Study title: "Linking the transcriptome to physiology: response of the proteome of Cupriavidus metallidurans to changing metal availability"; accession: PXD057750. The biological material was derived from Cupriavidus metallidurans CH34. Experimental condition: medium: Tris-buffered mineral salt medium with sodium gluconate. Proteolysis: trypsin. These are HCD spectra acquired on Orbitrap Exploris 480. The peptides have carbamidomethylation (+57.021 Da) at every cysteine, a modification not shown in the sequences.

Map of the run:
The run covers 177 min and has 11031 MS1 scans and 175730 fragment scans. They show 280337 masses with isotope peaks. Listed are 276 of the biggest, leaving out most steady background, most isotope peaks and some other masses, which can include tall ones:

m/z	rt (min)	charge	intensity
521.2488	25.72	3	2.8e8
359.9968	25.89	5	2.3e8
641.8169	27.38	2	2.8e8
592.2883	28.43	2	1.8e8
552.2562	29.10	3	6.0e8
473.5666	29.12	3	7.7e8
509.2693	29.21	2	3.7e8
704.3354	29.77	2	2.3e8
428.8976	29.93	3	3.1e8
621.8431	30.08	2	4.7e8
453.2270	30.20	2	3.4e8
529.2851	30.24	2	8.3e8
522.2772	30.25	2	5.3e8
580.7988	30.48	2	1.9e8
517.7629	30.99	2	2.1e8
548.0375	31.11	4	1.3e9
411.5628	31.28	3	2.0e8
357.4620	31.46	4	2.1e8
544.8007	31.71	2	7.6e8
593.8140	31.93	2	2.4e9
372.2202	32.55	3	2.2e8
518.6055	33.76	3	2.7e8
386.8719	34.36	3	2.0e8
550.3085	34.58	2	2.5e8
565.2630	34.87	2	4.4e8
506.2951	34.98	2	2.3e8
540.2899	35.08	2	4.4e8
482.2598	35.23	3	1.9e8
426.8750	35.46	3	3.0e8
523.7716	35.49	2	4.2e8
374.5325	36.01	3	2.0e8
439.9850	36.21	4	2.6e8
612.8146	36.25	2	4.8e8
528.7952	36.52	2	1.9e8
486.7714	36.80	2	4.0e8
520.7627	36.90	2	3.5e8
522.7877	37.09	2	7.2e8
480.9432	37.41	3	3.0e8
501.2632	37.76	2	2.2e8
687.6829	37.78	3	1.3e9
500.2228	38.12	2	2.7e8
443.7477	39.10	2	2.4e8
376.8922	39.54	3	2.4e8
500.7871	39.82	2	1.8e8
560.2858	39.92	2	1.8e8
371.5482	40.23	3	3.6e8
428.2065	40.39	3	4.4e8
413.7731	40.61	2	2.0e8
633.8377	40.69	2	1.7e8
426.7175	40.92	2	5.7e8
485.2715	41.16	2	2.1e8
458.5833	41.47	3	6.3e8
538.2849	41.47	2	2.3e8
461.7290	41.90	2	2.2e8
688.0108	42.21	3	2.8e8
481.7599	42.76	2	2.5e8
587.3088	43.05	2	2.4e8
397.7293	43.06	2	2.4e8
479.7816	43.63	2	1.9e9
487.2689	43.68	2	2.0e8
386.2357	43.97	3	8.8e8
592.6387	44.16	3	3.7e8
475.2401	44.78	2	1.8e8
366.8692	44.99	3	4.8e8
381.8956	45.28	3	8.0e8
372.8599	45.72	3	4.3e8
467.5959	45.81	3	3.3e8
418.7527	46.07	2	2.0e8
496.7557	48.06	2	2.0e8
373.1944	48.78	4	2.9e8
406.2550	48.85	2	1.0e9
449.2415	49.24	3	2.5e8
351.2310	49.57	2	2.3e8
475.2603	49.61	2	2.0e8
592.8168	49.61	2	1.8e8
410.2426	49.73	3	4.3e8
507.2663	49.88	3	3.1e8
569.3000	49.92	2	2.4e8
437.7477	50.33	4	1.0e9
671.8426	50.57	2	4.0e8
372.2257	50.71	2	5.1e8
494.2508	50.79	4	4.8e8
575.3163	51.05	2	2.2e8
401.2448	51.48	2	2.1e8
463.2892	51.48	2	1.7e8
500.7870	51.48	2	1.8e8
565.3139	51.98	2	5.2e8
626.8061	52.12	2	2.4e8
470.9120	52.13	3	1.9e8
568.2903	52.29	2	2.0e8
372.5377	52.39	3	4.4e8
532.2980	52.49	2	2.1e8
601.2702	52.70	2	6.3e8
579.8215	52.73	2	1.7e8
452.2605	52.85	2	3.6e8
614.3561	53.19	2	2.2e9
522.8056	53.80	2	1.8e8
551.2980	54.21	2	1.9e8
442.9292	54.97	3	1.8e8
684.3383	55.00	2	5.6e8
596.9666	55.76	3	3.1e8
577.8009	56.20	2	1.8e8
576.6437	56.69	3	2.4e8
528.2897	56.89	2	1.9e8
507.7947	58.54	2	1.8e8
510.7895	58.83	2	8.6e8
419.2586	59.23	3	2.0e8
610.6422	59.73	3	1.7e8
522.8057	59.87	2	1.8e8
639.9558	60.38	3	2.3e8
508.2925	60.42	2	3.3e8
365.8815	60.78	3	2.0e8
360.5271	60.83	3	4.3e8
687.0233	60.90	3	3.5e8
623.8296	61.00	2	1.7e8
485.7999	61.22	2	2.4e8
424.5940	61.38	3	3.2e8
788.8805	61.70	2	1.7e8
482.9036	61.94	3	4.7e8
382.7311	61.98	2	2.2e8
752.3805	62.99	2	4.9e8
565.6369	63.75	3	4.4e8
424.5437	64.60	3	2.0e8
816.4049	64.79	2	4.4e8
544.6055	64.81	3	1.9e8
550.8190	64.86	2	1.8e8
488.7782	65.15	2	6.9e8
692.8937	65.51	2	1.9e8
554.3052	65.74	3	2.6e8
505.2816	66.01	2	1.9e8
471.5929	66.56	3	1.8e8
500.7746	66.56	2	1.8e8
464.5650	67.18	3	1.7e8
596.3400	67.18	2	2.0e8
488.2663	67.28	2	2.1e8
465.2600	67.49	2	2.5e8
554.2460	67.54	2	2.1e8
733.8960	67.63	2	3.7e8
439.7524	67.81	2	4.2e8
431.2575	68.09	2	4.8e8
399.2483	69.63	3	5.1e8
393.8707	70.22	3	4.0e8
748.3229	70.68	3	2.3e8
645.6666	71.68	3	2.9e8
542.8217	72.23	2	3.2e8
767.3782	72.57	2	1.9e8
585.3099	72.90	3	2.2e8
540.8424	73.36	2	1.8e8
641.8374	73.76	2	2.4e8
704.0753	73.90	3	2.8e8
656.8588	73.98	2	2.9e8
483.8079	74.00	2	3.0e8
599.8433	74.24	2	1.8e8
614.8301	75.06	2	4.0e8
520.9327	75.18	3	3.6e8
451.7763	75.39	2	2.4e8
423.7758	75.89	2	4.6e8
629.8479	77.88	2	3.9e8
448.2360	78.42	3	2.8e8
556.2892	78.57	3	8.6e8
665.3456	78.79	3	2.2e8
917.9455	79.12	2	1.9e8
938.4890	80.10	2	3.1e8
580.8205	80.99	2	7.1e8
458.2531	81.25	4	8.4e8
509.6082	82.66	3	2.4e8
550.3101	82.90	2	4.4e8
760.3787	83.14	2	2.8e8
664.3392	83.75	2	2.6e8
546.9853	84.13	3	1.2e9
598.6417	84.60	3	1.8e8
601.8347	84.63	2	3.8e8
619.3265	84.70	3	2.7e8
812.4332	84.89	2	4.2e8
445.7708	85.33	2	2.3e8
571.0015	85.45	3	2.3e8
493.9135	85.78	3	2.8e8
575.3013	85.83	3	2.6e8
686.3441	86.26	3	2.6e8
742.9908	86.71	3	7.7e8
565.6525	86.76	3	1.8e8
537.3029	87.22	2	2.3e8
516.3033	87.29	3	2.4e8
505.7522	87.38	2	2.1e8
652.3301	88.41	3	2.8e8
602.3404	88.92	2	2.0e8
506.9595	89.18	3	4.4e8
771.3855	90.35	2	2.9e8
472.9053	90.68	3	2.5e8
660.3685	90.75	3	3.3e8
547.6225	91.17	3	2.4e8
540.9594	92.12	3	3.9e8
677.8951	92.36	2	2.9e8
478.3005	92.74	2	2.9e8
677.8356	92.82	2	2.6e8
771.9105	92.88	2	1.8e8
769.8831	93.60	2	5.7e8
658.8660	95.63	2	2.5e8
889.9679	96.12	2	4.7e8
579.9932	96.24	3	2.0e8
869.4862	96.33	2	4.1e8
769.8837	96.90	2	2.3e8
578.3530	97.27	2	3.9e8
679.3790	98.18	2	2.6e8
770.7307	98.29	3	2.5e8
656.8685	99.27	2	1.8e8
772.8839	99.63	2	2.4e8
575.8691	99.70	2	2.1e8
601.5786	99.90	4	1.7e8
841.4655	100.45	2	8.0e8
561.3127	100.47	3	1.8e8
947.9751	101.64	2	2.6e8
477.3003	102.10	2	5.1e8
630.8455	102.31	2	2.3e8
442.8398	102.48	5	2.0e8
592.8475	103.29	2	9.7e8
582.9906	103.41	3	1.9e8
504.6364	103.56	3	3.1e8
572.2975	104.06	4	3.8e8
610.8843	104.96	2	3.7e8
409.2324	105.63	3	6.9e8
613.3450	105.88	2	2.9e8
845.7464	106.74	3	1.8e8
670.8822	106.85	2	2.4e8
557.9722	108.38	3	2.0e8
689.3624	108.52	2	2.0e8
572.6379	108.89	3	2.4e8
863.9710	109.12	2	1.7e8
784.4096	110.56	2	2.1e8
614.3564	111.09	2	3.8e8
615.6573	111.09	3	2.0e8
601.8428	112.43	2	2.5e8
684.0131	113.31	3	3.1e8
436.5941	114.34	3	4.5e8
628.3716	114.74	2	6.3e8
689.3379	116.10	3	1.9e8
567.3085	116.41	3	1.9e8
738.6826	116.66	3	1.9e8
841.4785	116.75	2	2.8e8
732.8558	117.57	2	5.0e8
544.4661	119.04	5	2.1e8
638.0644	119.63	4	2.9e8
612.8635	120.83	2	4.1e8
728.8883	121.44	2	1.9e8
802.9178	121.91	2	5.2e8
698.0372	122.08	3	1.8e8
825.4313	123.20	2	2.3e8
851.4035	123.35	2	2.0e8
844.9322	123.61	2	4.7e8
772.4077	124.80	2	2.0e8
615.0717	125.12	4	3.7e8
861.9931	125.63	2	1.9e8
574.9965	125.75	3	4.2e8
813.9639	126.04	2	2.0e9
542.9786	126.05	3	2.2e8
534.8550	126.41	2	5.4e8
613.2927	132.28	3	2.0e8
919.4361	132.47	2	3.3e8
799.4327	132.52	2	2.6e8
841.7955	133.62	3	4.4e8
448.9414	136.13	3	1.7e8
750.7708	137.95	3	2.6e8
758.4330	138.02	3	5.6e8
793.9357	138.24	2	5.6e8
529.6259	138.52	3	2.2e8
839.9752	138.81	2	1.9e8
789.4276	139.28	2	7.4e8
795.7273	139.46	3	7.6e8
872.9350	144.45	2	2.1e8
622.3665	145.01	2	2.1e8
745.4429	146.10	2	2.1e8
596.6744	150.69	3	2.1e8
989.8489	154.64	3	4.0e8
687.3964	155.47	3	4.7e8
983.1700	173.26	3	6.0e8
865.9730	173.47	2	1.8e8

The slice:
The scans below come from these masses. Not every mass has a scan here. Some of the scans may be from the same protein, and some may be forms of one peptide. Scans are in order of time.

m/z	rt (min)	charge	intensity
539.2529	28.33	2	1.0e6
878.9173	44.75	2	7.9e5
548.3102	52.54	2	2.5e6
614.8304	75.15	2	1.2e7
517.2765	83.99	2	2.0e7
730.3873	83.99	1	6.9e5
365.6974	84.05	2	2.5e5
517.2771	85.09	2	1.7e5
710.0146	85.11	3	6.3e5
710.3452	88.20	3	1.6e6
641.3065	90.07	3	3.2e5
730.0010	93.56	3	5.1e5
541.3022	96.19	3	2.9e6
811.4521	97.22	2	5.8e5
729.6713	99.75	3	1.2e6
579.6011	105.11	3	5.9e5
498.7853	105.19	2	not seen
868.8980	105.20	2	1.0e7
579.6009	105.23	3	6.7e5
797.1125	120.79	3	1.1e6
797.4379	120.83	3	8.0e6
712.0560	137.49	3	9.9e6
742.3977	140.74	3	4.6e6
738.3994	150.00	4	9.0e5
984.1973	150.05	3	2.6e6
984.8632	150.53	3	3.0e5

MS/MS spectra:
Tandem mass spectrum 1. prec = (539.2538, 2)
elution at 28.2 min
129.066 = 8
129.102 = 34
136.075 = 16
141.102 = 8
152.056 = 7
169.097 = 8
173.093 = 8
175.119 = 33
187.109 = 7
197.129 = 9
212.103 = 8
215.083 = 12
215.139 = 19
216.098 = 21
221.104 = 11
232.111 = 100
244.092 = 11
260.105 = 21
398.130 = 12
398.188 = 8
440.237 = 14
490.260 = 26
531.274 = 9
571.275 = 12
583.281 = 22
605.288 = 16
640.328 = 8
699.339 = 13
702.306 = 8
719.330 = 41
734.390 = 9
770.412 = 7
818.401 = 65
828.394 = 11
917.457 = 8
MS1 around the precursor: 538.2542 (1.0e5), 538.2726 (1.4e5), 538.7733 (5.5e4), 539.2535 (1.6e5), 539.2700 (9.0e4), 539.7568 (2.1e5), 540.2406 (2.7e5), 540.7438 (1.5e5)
Labelled peaks: 169.097 int VS-H2O | 175.119 y1 | 187.109 int VS | 232.111 a2 | 260.105 b2 | 490.260 y4 | 605.288 y5 | 702.306 y6-NH3 | 719.330 y6 | 818.401 y7 | 917.457 y8
Candidates, best first:
  CVVNDVSER | secure

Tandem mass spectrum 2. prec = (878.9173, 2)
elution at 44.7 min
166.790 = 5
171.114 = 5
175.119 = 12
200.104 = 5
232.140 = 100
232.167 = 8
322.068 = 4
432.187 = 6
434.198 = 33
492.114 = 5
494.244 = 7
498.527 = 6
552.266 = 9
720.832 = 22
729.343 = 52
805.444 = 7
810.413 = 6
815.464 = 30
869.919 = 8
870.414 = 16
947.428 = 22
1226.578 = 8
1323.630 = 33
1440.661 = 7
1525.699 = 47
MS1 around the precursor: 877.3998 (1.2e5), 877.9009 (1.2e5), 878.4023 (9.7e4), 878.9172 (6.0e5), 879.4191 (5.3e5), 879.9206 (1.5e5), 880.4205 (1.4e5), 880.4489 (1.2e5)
Labelled peaks: 171.114 b2 | 175.119 y1 | 232.140 y2 | 434.198 y4 | 552.266 y10 2+ | 720.832 y14-NH3 2+ | 729.343 y14 2+ | 810.413 b8 | 869.919 p-H2O 2+ | 870.414 p-NH3 2+ | 947.428 y9 | 1323.630 b13 | 1440.661 y14-NH3 | 1525.699 b15
Candidates, best first:
  IGEPGAERPGMLDSDGR | probable

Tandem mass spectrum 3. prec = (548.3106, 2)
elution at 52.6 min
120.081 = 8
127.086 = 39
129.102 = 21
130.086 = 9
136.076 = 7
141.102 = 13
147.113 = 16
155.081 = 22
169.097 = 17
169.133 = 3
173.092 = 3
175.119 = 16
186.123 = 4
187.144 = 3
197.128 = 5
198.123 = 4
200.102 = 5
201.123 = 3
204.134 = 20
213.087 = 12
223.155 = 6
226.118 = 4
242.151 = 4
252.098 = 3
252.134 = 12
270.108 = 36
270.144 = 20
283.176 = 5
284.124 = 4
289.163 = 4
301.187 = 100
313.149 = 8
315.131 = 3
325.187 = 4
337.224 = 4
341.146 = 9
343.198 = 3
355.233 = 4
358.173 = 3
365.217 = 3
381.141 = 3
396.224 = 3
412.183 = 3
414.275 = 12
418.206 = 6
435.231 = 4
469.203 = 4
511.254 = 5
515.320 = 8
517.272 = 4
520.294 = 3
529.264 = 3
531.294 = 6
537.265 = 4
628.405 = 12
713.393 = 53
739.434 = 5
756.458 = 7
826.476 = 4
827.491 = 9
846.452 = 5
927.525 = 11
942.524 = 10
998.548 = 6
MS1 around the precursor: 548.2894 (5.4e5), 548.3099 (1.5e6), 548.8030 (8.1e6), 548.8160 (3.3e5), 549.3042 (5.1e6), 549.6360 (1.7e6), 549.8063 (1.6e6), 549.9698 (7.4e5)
Labelled peaks: 141.102 a2 | 169.097 b2 | 175.119 y1 | 242.151 a3 | 252.134 b3-H2O | 270.144 b3 | 289.163 y3 | 365.217 b4-H2O | 418.206 y4 | 517.272 y5 | 713.393 y7 | 826.476 y8 | 927.525 y9
Candidates, best first:
  PATLPVVEGGR | secure

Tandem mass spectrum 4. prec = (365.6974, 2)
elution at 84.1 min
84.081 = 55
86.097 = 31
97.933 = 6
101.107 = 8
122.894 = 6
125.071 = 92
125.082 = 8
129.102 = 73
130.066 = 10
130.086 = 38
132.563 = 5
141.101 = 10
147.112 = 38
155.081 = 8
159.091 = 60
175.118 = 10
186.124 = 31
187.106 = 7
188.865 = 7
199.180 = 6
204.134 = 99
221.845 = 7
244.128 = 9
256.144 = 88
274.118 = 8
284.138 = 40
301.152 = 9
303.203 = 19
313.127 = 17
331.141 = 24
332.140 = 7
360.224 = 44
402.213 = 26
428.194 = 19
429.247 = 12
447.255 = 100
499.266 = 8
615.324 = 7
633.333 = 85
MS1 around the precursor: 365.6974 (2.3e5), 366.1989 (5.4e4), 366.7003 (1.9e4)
Labelled peaks: 84.081 imm K-NH3 | 101.107 imm K | 129.102 y1-H2O | 130.086 y1-NH3 | 147.112 y1 | 159.091 imm W | 186.124 y2-H2O | 187.106 y2-NH3 | 204.134 y2 | 244.128 int SGV | 256.144 a2 | 274.118 int WS | 284.138 b2 | 301.152 int SGVG | 303.203 y3 | 313.127 int WSG-H2O | 331.141 int WSG | 360.224 y4 | 428.194 b4 | 429.247 y5-H2O | 447.255 y5 | 615.324 y6-H2O | 633.333 y6
Candidates, best first:
  PWSGVGK | secure

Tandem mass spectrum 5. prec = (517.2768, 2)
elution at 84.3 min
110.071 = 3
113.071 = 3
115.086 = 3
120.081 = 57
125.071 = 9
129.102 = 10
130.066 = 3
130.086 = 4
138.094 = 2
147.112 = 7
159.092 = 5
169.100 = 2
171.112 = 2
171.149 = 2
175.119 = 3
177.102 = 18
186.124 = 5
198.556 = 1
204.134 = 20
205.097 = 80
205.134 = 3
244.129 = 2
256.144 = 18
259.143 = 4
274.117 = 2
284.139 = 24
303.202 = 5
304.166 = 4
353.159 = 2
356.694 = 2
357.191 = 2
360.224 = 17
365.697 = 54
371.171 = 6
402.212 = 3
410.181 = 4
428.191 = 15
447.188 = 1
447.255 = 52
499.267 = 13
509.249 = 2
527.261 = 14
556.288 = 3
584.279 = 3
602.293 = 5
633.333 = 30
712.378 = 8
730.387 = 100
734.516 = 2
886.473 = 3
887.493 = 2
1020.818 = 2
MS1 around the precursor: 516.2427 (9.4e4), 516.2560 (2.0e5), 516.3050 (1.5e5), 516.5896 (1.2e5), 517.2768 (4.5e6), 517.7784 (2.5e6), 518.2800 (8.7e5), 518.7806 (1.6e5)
Against scan 4, this peptide measures about 303.16 Da heavier. The peaks in common include scan 4's y1, y2, y3, y4, y5 and y6.
Labelled peaks: 120.081 imm F | 129.102 y1-H2O | 130.086 y1-NH3 | 147.112 y1 | 159.092 imm W | 177.102 a2 | 186.124 y2-H2O | 204.134 y2 | 205.097 b2 | 244.129 int SGV | 256.144 int PW-CO | 274.117 int WS | 284.139 int PW | 303.202 y3 | 304.166 b3 | 353.159 int PWS-H2O | 356.694 y7-H2O 2+ | 360.224 y4 | 365.697 y7 2+ | 371.171 int PWS | 428.191 int PWSG | 447.255 y5 | 527.261 int PWSGV | 584.279 int PWSGVG | 633.333 y6 | 712.378 y7-H2O | 730.387 y7 | 886.473 y9
Candidates, best first:
  FGVPWSGVGK | secure

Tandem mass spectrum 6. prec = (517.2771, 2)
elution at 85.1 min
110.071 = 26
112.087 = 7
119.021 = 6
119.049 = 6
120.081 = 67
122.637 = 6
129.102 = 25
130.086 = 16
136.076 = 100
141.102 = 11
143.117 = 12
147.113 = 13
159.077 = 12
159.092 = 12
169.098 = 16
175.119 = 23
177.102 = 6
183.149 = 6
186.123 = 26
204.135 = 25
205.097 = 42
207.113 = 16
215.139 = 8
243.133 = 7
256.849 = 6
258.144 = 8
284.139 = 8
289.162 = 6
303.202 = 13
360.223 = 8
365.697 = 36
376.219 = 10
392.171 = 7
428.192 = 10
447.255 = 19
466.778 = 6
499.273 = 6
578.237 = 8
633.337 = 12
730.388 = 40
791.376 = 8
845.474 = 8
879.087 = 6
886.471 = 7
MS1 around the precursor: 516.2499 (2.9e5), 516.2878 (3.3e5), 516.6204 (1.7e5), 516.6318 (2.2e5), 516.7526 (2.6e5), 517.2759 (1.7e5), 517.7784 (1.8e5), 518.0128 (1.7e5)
Same precursor as scan 5. Shared peaks include scan 5's y2, y3, y4, y5, y6, y7, y7 2+ and y9.
Labelled peaks: 120.081 imm F | 129.102 y1-H2O | 130.086 y1-NH3 | 147.113 y1 | 159.092 imm W | 177.102 a2 | 186.123 y2-H2O | 204.135 y2 | 205.097 b2 | 284.139 int PW | 303.202 y3 | 360.223 y4 | 365.697 y7 2+ | 428.192 int PWSG | 447.255 y5 | 633.337 y6 | 730.388 y7 | 886.471 y9
Candidates, best first:
  FGVPWSGVGK | secure

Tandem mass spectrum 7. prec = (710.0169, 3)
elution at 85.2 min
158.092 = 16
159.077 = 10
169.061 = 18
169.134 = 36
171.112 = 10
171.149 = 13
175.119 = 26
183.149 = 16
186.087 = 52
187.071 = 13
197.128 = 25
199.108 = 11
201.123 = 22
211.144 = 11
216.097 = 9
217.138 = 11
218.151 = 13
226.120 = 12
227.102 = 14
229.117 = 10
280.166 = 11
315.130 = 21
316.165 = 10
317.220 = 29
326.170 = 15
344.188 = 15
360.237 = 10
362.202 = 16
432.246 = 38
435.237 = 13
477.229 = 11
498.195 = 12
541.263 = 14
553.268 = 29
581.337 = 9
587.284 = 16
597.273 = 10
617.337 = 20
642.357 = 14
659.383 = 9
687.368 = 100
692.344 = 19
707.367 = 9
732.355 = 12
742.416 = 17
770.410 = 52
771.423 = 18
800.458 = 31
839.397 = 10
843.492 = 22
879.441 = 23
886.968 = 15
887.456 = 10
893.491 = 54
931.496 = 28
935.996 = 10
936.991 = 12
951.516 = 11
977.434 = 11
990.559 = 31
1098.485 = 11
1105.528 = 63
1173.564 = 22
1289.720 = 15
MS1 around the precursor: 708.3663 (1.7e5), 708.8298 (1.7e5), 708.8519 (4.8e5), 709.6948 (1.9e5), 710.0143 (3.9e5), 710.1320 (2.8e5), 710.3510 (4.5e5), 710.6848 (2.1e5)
Labelled peaks: 158.092 a2 | 169.061 b2-NH3 | 186.087 b2 | 326.170 int PLD | 344.188 y6 2+ | 362.202 y3 | 477.229 y4 | 541.263 int PLDSQ | 687.368 y6 | 800.458 y7 | 931.496 y8 | 1098.485 b11
Candidates, best first:
  ANTSLNGPNDNVMLPLDSQK | probable

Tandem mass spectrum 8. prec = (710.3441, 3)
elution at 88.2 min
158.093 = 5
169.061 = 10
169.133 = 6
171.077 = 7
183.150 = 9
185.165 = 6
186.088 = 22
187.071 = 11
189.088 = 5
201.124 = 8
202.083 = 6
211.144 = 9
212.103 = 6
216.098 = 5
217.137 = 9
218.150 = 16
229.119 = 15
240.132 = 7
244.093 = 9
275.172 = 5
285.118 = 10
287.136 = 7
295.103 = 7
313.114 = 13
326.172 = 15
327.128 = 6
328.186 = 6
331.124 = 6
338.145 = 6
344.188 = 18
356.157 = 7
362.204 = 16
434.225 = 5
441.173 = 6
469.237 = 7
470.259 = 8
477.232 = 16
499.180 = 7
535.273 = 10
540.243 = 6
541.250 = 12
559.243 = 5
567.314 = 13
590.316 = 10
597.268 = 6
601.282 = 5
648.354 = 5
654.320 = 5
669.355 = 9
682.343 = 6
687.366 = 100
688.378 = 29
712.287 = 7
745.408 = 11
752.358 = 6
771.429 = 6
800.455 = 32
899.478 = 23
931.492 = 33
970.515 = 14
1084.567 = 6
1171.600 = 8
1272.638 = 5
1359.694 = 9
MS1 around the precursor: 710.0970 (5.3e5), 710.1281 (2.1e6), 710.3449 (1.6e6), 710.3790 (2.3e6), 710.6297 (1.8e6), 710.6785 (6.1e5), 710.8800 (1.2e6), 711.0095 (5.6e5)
Against scan 7, this peptide measures about 0.98 Da heavier. Shared peaks include scan 7's b2, y3, y4, y6, y6 2+, y7 and y8.
Labelled peaks: 158.093 a2 | 169.061 b2-NH3 | 171.077 int TS-H2O | 183.150 int LP-CO | 186.088 b2 | 189.088 int TS | 201.124 int SL | 211.144 int LP | 212.103 int PN | 216.098 int NT | 229.119 int LN[+0.9840] | 275.172 y2 | 287.136 b3 | 313.114 int DSQ-H2O | 326.172 int PLD | 327.128 int PND | 331.124 int DSQ | 344.188 y6 2+ | 356.157 b4-H2O | 362.204 y3 | 441.173 int PNDN | 469.237 b5-H2O | 477.232 y4 | 540.243 int PNDNV | 590.316 y5 | 669.355 y6-H2O | 687.366 y6 | 800.455 y7 | 931.492 y8
Candidates, best first:
  ANTSLN[+0.9840]GPNDNVMLPLDSQK | favoured
  ANTSLNGPNDN[+0.9840]VMLPLDSQK | outside chance
  ANTSLNGPN[+0.9840]DNVMLPLDSQK | outside chance

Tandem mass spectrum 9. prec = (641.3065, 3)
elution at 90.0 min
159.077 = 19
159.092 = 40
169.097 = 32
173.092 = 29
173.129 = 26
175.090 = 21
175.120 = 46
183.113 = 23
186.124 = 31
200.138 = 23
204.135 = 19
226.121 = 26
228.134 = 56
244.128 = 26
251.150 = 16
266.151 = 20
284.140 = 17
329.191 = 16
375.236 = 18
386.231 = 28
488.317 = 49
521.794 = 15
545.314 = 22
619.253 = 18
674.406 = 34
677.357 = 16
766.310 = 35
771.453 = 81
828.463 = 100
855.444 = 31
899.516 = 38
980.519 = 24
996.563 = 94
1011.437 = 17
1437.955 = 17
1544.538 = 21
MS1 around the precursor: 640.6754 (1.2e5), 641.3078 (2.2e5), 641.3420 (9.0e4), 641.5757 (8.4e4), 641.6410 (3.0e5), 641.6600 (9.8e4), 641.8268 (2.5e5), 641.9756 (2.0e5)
Labelled peaks: 159.092 imm W | 169.097 b2-NH3 | 175.120 y1 | 186.124 b2 | 226.121 b3-NH3 | 284.140 int PW | 329.191 y5-NH3 2+ | 375.236 y3 | 386.231 y6 2+ | 488.317 y4 | 619.253 b6 | 674.406 y5 | 771.453 y6 | 899.516 y8 | 996.563 y9
Candidates, best first:
  GKGCDTFCPAGPWLVTR | secure

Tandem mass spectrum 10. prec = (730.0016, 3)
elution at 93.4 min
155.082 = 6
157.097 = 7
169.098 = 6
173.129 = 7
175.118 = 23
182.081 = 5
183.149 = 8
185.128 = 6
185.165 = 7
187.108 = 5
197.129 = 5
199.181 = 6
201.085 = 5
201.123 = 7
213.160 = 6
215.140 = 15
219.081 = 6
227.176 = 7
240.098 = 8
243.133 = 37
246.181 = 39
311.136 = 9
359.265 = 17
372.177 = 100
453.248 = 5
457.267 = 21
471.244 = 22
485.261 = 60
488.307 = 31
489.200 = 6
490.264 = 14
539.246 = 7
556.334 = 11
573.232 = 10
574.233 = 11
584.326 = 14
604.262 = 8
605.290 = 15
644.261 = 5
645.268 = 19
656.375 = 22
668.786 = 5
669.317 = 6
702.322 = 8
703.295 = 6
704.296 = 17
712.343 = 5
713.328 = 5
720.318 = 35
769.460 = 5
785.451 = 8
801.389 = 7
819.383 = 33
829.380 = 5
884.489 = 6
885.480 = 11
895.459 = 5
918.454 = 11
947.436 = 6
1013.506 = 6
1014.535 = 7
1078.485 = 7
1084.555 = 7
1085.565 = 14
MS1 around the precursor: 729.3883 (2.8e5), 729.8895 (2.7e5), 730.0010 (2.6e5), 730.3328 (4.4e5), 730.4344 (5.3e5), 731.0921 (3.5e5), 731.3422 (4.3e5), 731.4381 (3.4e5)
Relative to scan 1, this peptide measures about 1110.49 Da heavier. Recurring here: scan 1's y1, y4 and y5.
Labelled peaks: 175.118 y1 | 240.098 b2-H2O | 311.136 b3-H2O | 490.264 y4 | 539.246 b5-H2O | 605.290 y5 | 703.295 b6-NH3 | 720.318 b6 | 801.389 b7-H2O | 819.383 b7 | 918.454 y8 | 947.436 b9 | 1078.485 y9
Candidates, best first:
  EQALDYVAGYCVVN[+0.9840]DVSER | probable

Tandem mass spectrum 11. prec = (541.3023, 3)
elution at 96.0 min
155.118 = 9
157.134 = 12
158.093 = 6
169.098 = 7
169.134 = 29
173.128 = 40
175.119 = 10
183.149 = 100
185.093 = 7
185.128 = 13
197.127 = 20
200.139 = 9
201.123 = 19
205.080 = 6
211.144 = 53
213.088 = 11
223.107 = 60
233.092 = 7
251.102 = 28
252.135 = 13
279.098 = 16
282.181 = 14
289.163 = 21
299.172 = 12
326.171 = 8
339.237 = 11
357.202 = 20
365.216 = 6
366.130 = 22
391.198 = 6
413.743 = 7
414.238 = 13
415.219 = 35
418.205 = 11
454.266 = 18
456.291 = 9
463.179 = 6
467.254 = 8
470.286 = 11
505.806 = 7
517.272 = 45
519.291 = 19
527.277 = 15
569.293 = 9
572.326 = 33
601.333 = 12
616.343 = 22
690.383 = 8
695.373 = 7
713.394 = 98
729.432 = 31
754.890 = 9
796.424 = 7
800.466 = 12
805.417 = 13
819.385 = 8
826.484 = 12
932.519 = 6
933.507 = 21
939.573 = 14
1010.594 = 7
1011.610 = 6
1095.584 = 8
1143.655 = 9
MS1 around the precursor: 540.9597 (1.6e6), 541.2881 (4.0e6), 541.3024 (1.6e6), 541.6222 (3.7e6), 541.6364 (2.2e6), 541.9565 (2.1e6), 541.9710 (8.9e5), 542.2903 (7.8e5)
Compared with scan 3, this peptide measures about 526.28 Da heavier. Recurring here: scan 3's y1, y3, y4, y5, y7 and y8. Shifted by that mass: that scan's b2 to 695.373 (b7 here), b3 to 796.424 (b8 here).
Labelled peaks: 157.134 a2 | 158.093 y1-NH3 | 175.119 y1 | 185.128 b2 | 289.163 y3 | 299.172 b3 | 326.171 int IDP | 357.202 y7 2+ | 413.743 y8 2+ | 418.205 y4 | 517.272 y5 | 527.277 b5 | 616.343 y6 | 695.373 b7 | 713.394 y7 | 796.424 b8 | 826.484 y8
Candidates, best first:
  LANIDPATLPVVEGGR | secure

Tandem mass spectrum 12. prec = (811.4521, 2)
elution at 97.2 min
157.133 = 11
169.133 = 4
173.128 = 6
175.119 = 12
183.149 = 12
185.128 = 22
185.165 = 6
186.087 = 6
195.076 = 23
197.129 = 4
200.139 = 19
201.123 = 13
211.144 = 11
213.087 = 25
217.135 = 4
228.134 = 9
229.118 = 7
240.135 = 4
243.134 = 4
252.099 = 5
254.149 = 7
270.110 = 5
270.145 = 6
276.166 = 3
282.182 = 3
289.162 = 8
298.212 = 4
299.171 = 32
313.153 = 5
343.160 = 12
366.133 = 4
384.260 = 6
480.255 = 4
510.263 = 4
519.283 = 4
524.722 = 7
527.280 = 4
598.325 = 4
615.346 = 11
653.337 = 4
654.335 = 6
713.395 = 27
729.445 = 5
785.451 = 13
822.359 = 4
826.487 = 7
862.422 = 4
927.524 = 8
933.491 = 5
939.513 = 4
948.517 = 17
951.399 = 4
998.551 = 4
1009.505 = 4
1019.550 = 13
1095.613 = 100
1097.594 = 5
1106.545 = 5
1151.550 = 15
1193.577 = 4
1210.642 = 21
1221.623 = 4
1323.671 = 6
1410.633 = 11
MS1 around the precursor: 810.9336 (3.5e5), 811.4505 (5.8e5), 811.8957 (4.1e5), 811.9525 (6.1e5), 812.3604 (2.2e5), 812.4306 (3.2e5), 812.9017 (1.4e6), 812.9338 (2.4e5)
The same neutral mass as scan 11, at another charge. The peaks in common include that scan's b2, b3, b5, y1, y3 and y7.
Labelled peaks: 157.133 a2 | 169.133 int PV-CO | 175.119 y1 | 183.149 int LP-CO | 185.128 b2 | 186.087 int AN | 197.129 int PV | 200.139 int NI-CO | 201.123 int ID-CO | 211.144 int LP | 213.087 int DP | 228.134 int NI | 229.118 int ID | 270.145 int PAT | 289.162 y3 | 299.171 b3 | 343.160 int NID | 527.280 b5 | 598.325 y6-H2O | 713.395 y7 | 927.524 y9 | 1095.613 y11 | 1210.642 y12
Candidates, best first:
  LANIDPATLPVVEGGR | secure

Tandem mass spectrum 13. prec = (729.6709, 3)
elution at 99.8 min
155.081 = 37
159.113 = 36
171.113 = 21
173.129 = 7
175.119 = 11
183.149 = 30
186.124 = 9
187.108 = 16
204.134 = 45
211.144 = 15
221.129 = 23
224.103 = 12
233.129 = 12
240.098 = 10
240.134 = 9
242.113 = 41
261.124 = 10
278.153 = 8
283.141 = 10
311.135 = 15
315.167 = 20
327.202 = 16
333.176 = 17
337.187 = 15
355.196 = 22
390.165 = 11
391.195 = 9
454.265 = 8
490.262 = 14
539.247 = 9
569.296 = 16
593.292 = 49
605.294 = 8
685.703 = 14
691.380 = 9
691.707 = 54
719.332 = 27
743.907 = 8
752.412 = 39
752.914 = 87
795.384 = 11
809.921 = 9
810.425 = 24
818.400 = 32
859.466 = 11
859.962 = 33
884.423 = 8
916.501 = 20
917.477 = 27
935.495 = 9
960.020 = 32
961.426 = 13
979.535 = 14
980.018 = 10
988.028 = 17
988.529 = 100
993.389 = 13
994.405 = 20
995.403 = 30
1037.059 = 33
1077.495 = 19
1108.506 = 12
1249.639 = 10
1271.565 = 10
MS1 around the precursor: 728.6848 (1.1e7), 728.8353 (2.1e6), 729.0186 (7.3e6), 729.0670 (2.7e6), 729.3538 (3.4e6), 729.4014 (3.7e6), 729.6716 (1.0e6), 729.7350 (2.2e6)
Against scan 10, this peptide measures about 0.99 Da lighter. Recurring here: scan 10's y1, y4 and y5. Shifted by that mass: that scan's y8 to 917.477, y9 to 1077.495.
Labelled peaks: 175.119 y1 | 240.098 b2-H2O | 311.135 b3-H2O | 391.195 y3 | 490.262 y4 | 539.247 y9 2+ | 605.294 y5 | 719.332 y6 | 818.400 y7 | 917.477 y8 | 1077.495 y9
Candidates, best first:
  EQALDYVAGYCVVNDVSER | probable

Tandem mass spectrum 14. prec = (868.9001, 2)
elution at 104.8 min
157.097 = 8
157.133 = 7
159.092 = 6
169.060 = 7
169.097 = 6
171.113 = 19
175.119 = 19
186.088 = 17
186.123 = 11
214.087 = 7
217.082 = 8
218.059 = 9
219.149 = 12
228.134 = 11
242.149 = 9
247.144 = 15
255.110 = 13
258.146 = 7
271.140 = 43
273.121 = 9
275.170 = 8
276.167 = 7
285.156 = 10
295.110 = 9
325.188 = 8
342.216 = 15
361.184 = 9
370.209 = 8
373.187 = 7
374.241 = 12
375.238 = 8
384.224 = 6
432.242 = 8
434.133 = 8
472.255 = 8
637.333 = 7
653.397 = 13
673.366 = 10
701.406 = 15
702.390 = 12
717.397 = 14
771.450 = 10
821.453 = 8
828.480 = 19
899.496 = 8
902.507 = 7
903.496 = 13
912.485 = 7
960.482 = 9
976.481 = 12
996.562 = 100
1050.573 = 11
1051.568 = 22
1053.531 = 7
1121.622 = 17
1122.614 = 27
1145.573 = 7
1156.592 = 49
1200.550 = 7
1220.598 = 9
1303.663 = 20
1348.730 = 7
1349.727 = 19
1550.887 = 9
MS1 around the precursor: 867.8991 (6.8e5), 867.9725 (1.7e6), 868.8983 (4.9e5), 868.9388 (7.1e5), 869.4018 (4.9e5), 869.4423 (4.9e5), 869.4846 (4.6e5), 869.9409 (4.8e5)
Against scan 9, the neutral mass is about 185.11 Da lighter. Shared peaks include that scan's y1, y3, y6 and y9. Shifted by that mass: that scan's b6 to 434.133 (b4 here).
Labelled peaks: 159.092 imm W | 175.119 y1 | 218.059 b2 | 276.167 y2 | 375.238 y3 | 434.133 b4 | 771.450 y6 | 996.562 y9 | 1156.592 y10 | 1303.663 y11
Candidates, best first:
  GCDTFCPAGPWLVTR | secure
Apparently also in the isolation window: VGNVFM[+15.9949]IGSDPMVVQK (2+, m/z 868.94): 157.097 b2 | 271.140 b3 | 275.170 y2 | 370.209 b4 | 374.241 y3 | 960.482 y9 | 1220.598 y11

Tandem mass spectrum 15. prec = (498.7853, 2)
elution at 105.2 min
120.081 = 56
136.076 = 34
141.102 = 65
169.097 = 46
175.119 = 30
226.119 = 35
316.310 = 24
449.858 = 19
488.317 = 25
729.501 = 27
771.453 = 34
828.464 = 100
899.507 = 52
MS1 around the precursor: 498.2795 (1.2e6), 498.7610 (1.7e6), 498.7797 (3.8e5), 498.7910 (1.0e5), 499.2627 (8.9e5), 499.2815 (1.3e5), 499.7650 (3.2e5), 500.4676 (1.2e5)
Against scan 9, this peptide measures about 925.34 Da lighter. Recurring here: that scan's y1, y4, y6 and y8.
Labelled peaks: 141.102 a2 | 169.097 b2 | 175.119 y1 | 226.119 b3 | 488.317 y4 | 771.453 y6 | 828.464 y7 | 899.507 y8
Candidates, best first:
  PAGPWLVTR | secure

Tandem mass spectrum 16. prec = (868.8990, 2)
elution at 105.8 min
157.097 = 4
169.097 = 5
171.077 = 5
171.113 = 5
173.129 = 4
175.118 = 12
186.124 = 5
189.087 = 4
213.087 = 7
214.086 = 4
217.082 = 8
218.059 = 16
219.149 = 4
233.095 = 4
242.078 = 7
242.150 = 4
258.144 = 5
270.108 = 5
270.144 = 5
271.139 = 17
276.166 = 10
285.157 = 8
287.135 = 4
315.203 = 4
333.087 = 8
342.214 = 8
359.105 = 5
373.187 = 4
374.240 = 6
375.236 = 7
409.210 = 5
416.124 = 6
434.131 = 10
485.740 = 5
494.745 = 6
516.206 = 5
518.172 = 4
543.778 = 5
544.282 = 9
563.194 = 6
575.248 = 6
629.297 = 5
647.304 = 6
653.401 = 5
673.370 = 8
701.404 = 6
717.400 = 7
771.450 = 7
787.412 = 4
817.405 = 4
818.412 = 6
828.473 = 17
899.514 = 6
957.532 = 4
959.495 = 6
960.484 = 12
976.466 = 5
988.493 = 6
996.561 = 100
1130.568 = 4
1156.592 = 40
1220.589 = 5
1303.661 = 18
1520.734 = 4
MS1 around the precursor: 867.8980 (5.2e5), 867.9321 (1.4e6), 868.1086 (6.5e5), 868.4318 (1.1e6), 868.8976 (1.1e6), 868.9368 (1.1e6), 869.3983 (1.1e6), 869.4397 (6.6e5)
The same precursor as scan 14. Recurring here: scan 14's b4, y1, y2, y3, y6, y9, y10 and y11.
Labelled peaks: 169.097 int PA | 175.118 y1 | 189.087 int DT-CO | 217.082 int DT | 218.059 b2 | 276.166 y2 | 333.087 b3 | 375.236 y3 | 416.124 b4-H2O | 434.131 b4 | 563.194 b5-H2O | 771.450 y6 | 828.473 y7 | 899.514 y8 | 996.561 y9 | 1156.592 y10 | 1303.661 y11
Candidates, best first:
  GCDTFCPAGPWLVTR | secure

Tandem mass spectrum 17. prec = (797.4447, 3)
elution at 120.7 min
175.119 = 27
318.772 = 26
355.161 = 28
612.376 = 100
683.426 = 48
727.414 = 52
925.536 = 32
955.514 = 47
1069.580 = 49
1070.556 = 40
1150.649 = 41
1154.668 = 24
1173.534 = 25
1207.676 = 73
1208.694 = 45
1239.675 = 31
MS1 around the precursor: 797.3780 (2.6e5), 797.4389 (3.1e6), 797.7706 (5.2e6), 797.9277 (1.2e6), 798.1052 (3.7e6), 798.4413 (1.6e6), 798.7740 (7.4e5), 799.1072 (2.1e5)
Labelled peaks: 175.119 y1 | 355.161 int PQE | 612.376 y6 | 683.426 y7 | 727.414 b7 | 925.536 y9 | 955.514 b9 | 1069.580 b10 | 1150.649 y11 | 1207.676 y12 | 1239.675 b12
Candidates, best first:
  VRDLSGVIDNIGPQELAPGVLAR as its M+1 isotope | probable

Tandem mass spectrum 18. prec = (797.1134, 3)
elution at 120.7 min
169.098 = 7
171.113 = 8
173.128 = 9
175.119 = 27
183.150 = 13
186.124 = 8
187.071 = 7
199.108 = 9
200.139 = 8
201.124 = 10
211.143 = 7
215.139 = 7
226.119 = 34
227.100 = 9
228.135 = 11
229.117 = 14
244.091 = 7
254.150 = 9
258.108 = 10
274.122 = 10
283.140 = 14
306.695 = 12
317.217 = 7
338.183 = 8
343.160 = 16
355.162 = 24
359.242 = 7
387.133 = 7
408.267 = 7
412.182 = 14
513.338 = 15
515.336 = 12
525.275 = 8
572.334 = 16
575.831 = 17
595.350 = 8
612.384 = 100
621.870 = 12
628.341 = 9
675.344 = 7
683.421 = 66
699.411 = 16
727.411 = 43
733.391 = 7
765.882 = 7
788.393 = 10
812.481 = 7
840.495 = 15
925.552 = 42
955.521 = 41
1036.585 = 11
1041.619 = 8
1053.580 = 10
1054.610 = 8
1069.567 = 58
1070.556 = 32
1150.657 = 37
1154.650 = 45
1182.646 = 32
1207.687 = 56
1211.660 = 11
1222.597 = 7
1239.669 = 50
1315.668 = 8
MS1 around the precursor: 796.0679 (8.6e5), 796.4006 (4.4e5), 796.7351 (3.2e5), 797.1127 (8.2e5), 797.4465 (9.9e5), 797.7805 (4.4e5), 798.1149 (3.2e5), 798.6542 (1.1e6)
Labelled peaks: 169.098 int AP | 171.113 int IG | 173.128 int LS-CO | 175.119 y1 | 200.139 int NI-CO | 201.124 int LS | 226.119 int PQ | 228.135 int NI | 229.117 int DL | 254.150 int PGV | 258.108 int QE | 283.140 int GPQ | 306.695 y6 2+ | 343.160 int IDN | 355.162 int PQE | 359.242 y3 | 412.182 int GPQE | 515.336 y5 | 575.831 y11 2+ | 595.350 y6-NH3 | 612.384 y6 | 628.341 b6 | 683.421 y7 | 699.411 a7 | 727.411 b7 | 840.495 b8 | 925.552 y9 | 955.521 b9 | 1036.585 y10-NH3 | 1069.567 b10 | 1150.657 y11 | 1154.650 a11 | 1182.646 b11 | 1207.687 y12 | 1239.669 b12
Candidates, best first:
  VRDLSGVIDNIGPQELAPGVLAR | secure

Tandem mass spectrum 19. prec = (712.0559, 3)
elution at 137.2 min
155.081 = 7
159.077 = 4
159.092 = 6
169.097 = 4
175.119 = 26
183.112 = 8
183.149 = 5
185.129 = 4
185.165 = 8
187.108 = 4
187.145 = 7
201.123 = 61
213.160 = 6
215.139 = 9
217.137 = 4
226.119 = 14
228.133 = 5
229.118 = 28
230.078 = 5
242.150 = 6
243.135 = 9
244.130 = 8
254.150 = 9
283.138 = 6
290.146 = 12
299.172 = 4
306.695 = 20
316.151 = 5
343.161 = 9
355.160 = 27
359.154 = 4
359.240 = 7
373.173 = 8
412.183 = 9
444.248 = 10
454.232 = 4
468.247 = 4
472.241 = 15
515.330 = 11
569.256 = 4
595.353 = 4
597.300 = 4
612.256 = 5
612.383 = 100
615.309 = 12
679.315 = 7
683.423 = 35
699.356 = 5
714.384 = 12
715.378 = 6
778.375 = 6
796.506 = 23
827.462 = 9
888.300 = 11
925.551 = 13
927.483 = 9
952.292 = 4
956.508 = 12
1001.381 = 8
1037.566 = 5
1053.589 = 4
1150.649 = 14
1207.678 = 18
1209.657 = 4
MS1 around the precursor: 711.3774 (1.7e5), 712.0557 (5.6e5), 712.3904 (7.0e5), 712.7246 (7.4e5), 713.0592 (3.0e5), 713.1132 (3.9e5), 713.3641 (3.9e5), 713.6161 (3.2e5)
Relative to scan 18, the neutral mass is about 255.17 Da lighter. The peaks in common include that scan's y3, y5, y6, y6 2+, y7, y9, y11 and y12. Moved by the same mass: scan 18's b6 to 373.173 (b4 here), b7 to 472.241 (b5 here), b11 to 927.483 (b9 here).
Labelled peaks: 155.081 int GP | 169.097 int AP | 175.119 y1 | 185.129 int LA | 185.165 int VI-CO | 201.123 a2 | 213.160 int VI | 215.139 int EL-CO | 226.119 int PQ | 228.133 int NI | 229.118 b2 | 230.078 int DN | 243.135 int EL | 244.130 int SGV | 254.150 int PGV | 283.138 int GPQ | 306.695 y6 2+ | 316.151 b3 | 343.161 int IDN | 355.160 b4-H2O | 359.240 y3 | 373.173 b4 | 412.183 int GPQE | 444.248 a5 | 454.232 b5-H2O | 468.247 int PQEL | 472.241 b5 | 515.330 y5 | 595.353 y6-NH3 | 612.383 y6 | 683.423 y7 | 796.506 y8 | 925.551 y9 | 927.483 b9 | 1053.589 y10 | 1150.649 y11 | 1207.678 y12
Candidates, best first:
  DLSGVIDNIGPQELAPGVLAR | secure

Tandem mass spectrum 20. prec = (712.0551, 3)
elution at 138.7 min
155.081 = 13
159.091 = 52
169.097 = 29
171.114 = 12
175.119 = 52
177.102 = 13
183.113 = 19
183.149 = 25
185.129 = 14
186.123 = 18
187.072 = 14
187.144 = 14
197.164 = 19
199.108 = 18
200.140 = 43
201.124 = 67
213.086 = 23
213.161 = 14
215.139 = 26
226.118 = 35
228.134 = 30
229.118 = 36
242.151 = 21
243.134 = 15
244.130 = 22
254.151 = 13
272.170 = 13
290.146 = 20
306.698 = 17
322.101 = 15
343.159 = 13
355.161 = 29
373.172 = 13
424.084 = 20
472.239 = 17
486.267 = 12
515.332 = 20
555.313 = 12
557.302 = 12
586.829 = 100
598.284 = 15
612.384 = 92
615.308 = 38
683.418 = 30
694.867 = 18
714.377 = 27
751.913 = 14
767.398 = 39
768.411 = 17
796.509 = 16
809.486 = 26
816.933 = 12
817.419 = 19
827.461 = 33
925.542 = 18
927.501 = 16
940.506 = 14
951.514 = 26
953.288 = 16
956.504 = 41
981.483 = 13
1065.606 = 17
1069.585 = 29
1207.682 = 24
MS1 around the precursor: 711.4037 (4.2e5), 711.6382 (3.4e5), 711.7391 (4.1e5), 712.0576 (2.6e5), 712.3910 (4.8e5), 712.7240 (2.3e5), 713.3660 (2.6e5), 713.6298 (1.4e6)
Same precursor as scan 19, but 2 min later. The peaks in common include scan 19's y1, y5, y6, y6 2+, y7, y8, y9 and y12.
Labelled peaks: 175.119 y1 | 201.124 a2 | 226.118 int APG | 229.118 b2 | 244.130 int SGV | 254.151 int PGV | 306.698 y6 2+ | 343.159 int IDN | 355.161 b4-H2O | 373.172 b4 | 472.239 b5 | 515.332 y5 | 612.384 y6 | 683.418 y7 | 796.509 y8 | 925.542 y9 | 1207.682 y12
Candidates, best first:
  DLSGVIDNIGPQELAPGVLAR | secure

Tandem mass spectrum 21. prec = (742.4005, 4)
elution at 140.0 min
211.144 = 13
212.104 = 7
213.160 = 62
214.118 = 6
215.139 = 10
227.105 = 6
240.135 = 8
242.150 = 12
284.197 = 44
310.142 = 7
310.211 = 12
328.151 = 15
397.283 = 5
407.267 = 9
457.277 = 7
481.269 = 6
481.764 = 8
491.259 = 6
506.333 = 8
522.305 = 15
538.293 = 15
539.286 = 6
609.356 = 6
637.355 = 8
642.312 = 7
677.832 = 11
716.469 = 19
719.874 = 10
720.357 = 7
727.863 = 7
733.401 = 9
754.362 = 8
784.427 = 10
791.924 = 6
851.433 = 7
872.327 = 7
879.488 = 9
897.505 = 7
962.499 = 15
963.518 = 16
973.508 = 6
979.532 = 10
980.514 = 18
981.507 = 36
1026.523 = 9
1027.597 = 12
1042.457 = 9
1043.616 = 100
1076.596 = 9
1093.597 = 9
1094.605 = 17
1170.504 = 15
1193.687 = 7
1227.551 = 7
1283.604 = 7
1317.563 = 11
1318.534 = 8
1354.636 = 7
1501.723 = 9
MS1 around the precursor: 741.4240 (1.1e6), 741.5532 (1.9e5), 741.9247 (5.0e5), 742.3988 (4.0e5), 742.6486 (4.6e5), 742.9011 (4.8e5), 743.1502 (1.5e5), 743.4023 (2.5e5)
Labelled peaks: 211.144 int PL | 213.160 b2 | 227.105 int EP | 242.150 int AIG | 284.197 b3 | 310.142 int PTE-H2O | 310.211 y5 2+ | 328.151 int PTE | 397.283 b4 | 407.267 y3 | 457.277 int PIVF | 506.333 y4 | 522.305 y9 2+ | 637.355 int PTEPIV | 716.469 y6 | 719.874 b14 2+ | 897.505 b9-H2O | 962.499 b19 2+ | 1026.523 y19 2+ | 1043.616 y9
Candidates, best first:
  IVAIGLNYADHAAEAGM[+15.9949]PLPTEPIVFLK | probable

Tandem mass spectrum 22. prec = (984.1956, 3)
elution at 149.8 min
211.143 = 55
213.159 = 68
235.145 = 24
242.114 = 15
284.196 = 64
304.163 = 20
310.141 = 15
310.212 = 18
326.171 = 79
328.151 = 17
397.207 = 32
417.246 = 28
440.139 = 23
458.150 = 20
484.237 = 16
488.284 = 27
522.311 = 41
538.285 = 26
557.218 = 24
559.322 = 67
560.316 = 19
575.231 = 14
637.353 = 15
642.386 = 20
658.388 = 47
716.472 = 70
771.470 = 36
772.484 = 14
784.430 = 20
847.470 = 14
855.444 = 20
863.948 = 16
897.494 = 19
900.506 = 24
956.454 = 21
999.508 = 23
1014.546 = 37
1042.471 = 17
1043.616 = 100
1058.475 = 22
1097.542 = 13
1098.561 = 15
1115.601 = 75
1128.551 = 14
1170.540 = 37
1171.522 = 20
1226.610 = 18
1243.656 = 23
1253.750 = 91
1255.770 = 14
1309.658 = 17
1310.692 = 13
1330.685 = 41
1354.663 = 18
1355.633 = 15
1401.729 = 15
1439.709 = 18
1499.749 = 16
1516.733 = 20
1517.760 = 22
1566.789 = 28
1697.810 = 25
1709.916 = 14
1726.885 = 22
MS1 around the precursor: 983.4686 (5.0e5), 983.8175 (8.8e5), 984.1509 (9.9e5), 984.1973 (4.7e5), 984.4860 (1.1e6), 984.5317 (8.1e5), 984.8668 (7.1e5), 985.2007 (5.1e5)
Relative to scan 21, the neutral mass is about 16.01 Da lighter. Shared peaks include scan 21's b2, b3, y5 2+, y6, y9 and y9 2+.
Labelled peaks: 213.159 b2 | 284.196 b3 | 310.141 int PTE-H2O | 310.212 y5 2+ | 328.151 int PTE | 522.311 y9 2+ | 538.285 int PLPTE | 637.353 int PTEPIV | 716.472 y6 | 1043.616 y9 | 1253.750 y11 | 1566.789 b16
Candidates, best first:
  IVAIGLNYADHAAEAGMPLPTEPIVFLK | probable

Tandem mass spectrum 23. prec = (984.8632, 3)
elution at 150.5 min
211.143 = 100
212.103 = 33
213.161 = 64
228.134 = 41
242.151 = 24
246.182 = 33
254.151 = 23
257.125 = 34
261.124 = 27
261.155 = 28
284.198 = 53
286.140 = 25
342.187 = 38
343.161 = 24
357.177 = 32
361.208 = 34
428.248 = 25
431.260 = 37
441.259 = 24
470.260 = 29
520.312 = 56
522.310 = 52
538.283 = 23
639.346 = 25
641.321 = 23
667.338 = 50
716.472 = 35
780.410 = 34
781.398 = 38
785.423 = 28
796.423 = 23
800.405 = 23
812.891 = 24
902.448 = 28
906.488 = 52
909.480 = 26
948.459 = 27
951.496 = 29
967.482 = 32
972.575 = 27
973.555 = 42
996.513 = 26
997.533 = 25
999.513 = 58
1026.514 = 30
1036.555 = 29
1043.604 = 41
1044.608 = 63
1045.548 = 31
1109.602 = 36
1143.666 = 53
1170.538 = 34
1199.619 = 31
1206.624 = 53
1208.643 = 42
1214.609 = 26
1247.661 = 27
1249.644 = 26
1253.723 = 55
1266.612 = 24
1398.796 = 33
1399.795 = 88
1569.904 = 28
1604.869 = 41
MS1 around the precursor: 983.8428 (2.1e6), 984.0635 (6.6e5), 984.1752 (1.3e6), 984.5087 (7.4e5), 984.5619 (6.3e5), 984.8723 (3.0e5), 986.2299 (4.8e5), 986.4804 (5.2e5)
Labelled peaks: 213.161 b2 | 284.198 b3 | 522.310 y9 2+ | 716.472 y6 | 1043.604 y9 | 1044.608 y9 M+1 | 1045.548 y20-NH3 2+ | 1214.609 b24-NH3 2+
Candidates, best first:
  IVAIGLNYADHAAEAGMPLPTEPIVFLK as its M+2 isotope | uncertain
  IVAIGLN[+0.9840]YADHAAEAGMPLPTEPIVFLK as its M+1 isotope | outside chance
Deamidation and a 13C precursor both add about 1 Da.

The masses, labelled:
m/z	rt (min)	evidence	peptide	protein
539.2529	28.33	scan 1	CVVNDVSER	Fumarylacetoacetate hydrolase family protein (Q1LSH0)
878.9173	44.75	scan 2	IGEPGAERPGMLDSDGR	Fumarylacetoacetate hydrolase family protein (Q1LSH0)
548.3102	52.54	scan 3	PATLPVVEGGR	Fumarylacetoacetate hydrolase family protein (Q1LSH0)
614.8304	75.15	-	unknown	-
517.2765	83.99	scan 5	FGVPWSGVGK	Fumarylacetoacetate hydrolase family protein (Q1LSH0)
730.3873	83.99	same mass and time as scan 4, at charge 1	PWSGVGK	Fumarylacetoacetate hydrolase family protein (Q1LSH0)
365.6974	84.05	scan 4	PWSGVGK	Fumarylacetoacetate hydrolase family protein (Q1LSH0)
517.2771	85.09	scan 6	FGVPWSGVGK	Fumarylacetoacetate hydrolase family protein (Q1LSH0)
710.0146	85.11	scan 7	ANTSLNGPNDNVMLPLDSQK	Fumarylacetoacetate hydrolase family protein (Q1LSH0)
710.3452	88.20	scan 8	ANTSLN[+0.9840]GPNDNVMLPLDSQK (uncertain)	Fumarylacetoacetate hydrolase family protein (Q1LSH0)
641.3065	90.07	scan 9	GKGCDTFCPAGPWLVTR	Fumarylacetoacetate hydrolase family protein (Q1LSH0)
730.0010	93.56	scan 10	EQALDYVAGYCVVN[+0.9840]DVSER	Fumarylacetoacetate hydrolase family protein (Q1LSH0)
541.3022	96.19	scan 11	LANIDPATLPVVEGGR	Fumarylacetoacetate hydrolase family protein (Q1LSH0)
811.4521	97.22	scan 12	LANIDPATLPVVEGGR	Fumarylacetoacetate hydrolase family protein (Q1LSH0)
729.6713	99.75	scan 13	EQALDYVAGYCVVNDVSER	Fumarylacetoacetate hydrolase family protein (Q1LSH0)
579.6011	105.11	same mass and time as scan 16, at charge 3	GCDTFCPAGPWLVTR	Fumarylacetoacetate hydrolase family protein (Q1LSH0)
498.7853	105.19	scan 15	PAGPWLVTR	Fumarylacetoacetate hydrolase family protein (Q1LSH0)
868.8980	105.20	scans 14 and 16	GCDTFCPAGPWLVTR	Fumarylacetoacetate hydrolase family protein (Q1LSH0)
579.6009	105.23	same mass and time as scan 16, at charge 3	GCDTFCPAGPWLVTR	Fumarylacetoacetate hydrolase family protein (Q1LSH0)
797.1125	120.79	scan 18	VRDLSGVIDNIGPQELAPGVLAR	Fumarylacetoacetate hydrolase family protein (Q1LSH0)
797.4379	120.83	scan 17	VRDLSGVIDNIGPQELAPGVLAR as its M+1 isotope	Fumarylacetoacetate hydrolase family protein (Q1LSH0)
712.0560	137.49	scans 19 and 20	DLSGVIDNIGPQELAPGVLAR	Fumarylacetoacetate hydrolase family protein (Q1LSH0)
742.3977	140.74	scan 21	IVAIGLNYADHAAEAGM[+15.9949]PLPTEPIVFLK	Fumarylacetoacetate hydrolase family protein (Q1LSH0)
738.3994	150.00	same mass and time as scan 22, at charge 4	IVAIGLNYADHAAEAGMPLPTEPIVFLK	Fumarylacetoacetate hydrolase family protein (Q1LSH0)
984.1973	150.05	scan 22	IVAIGLNYADHAAEAGMPLPTEPIVFLK	Fumarylacetoacetate hydrolase family protein (Q1LSH0)
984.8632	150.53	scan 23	IVAIGLNYADHAAEAGMPLPTEPIVFLK as its M+2 isotope (uncertain)	Fumarylacetoacetate hydrolase family protein (Q1LSH0), if the peptide is right

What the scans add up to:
- Scans 1, 2, 3, 4, 5, 6, 7, 8, 9, 10, 11, 12, 13, 14, 15, 16, 17, 18, 19, 20, 21 and 22: 14 peptides of Fumarylacetoacetate hydrolase family protein (Rmet_0020, Q1LSH0). These scans cover residues 6-119, 140-158 and 171-187 of its 288 residues. Scan 23 may belong here too.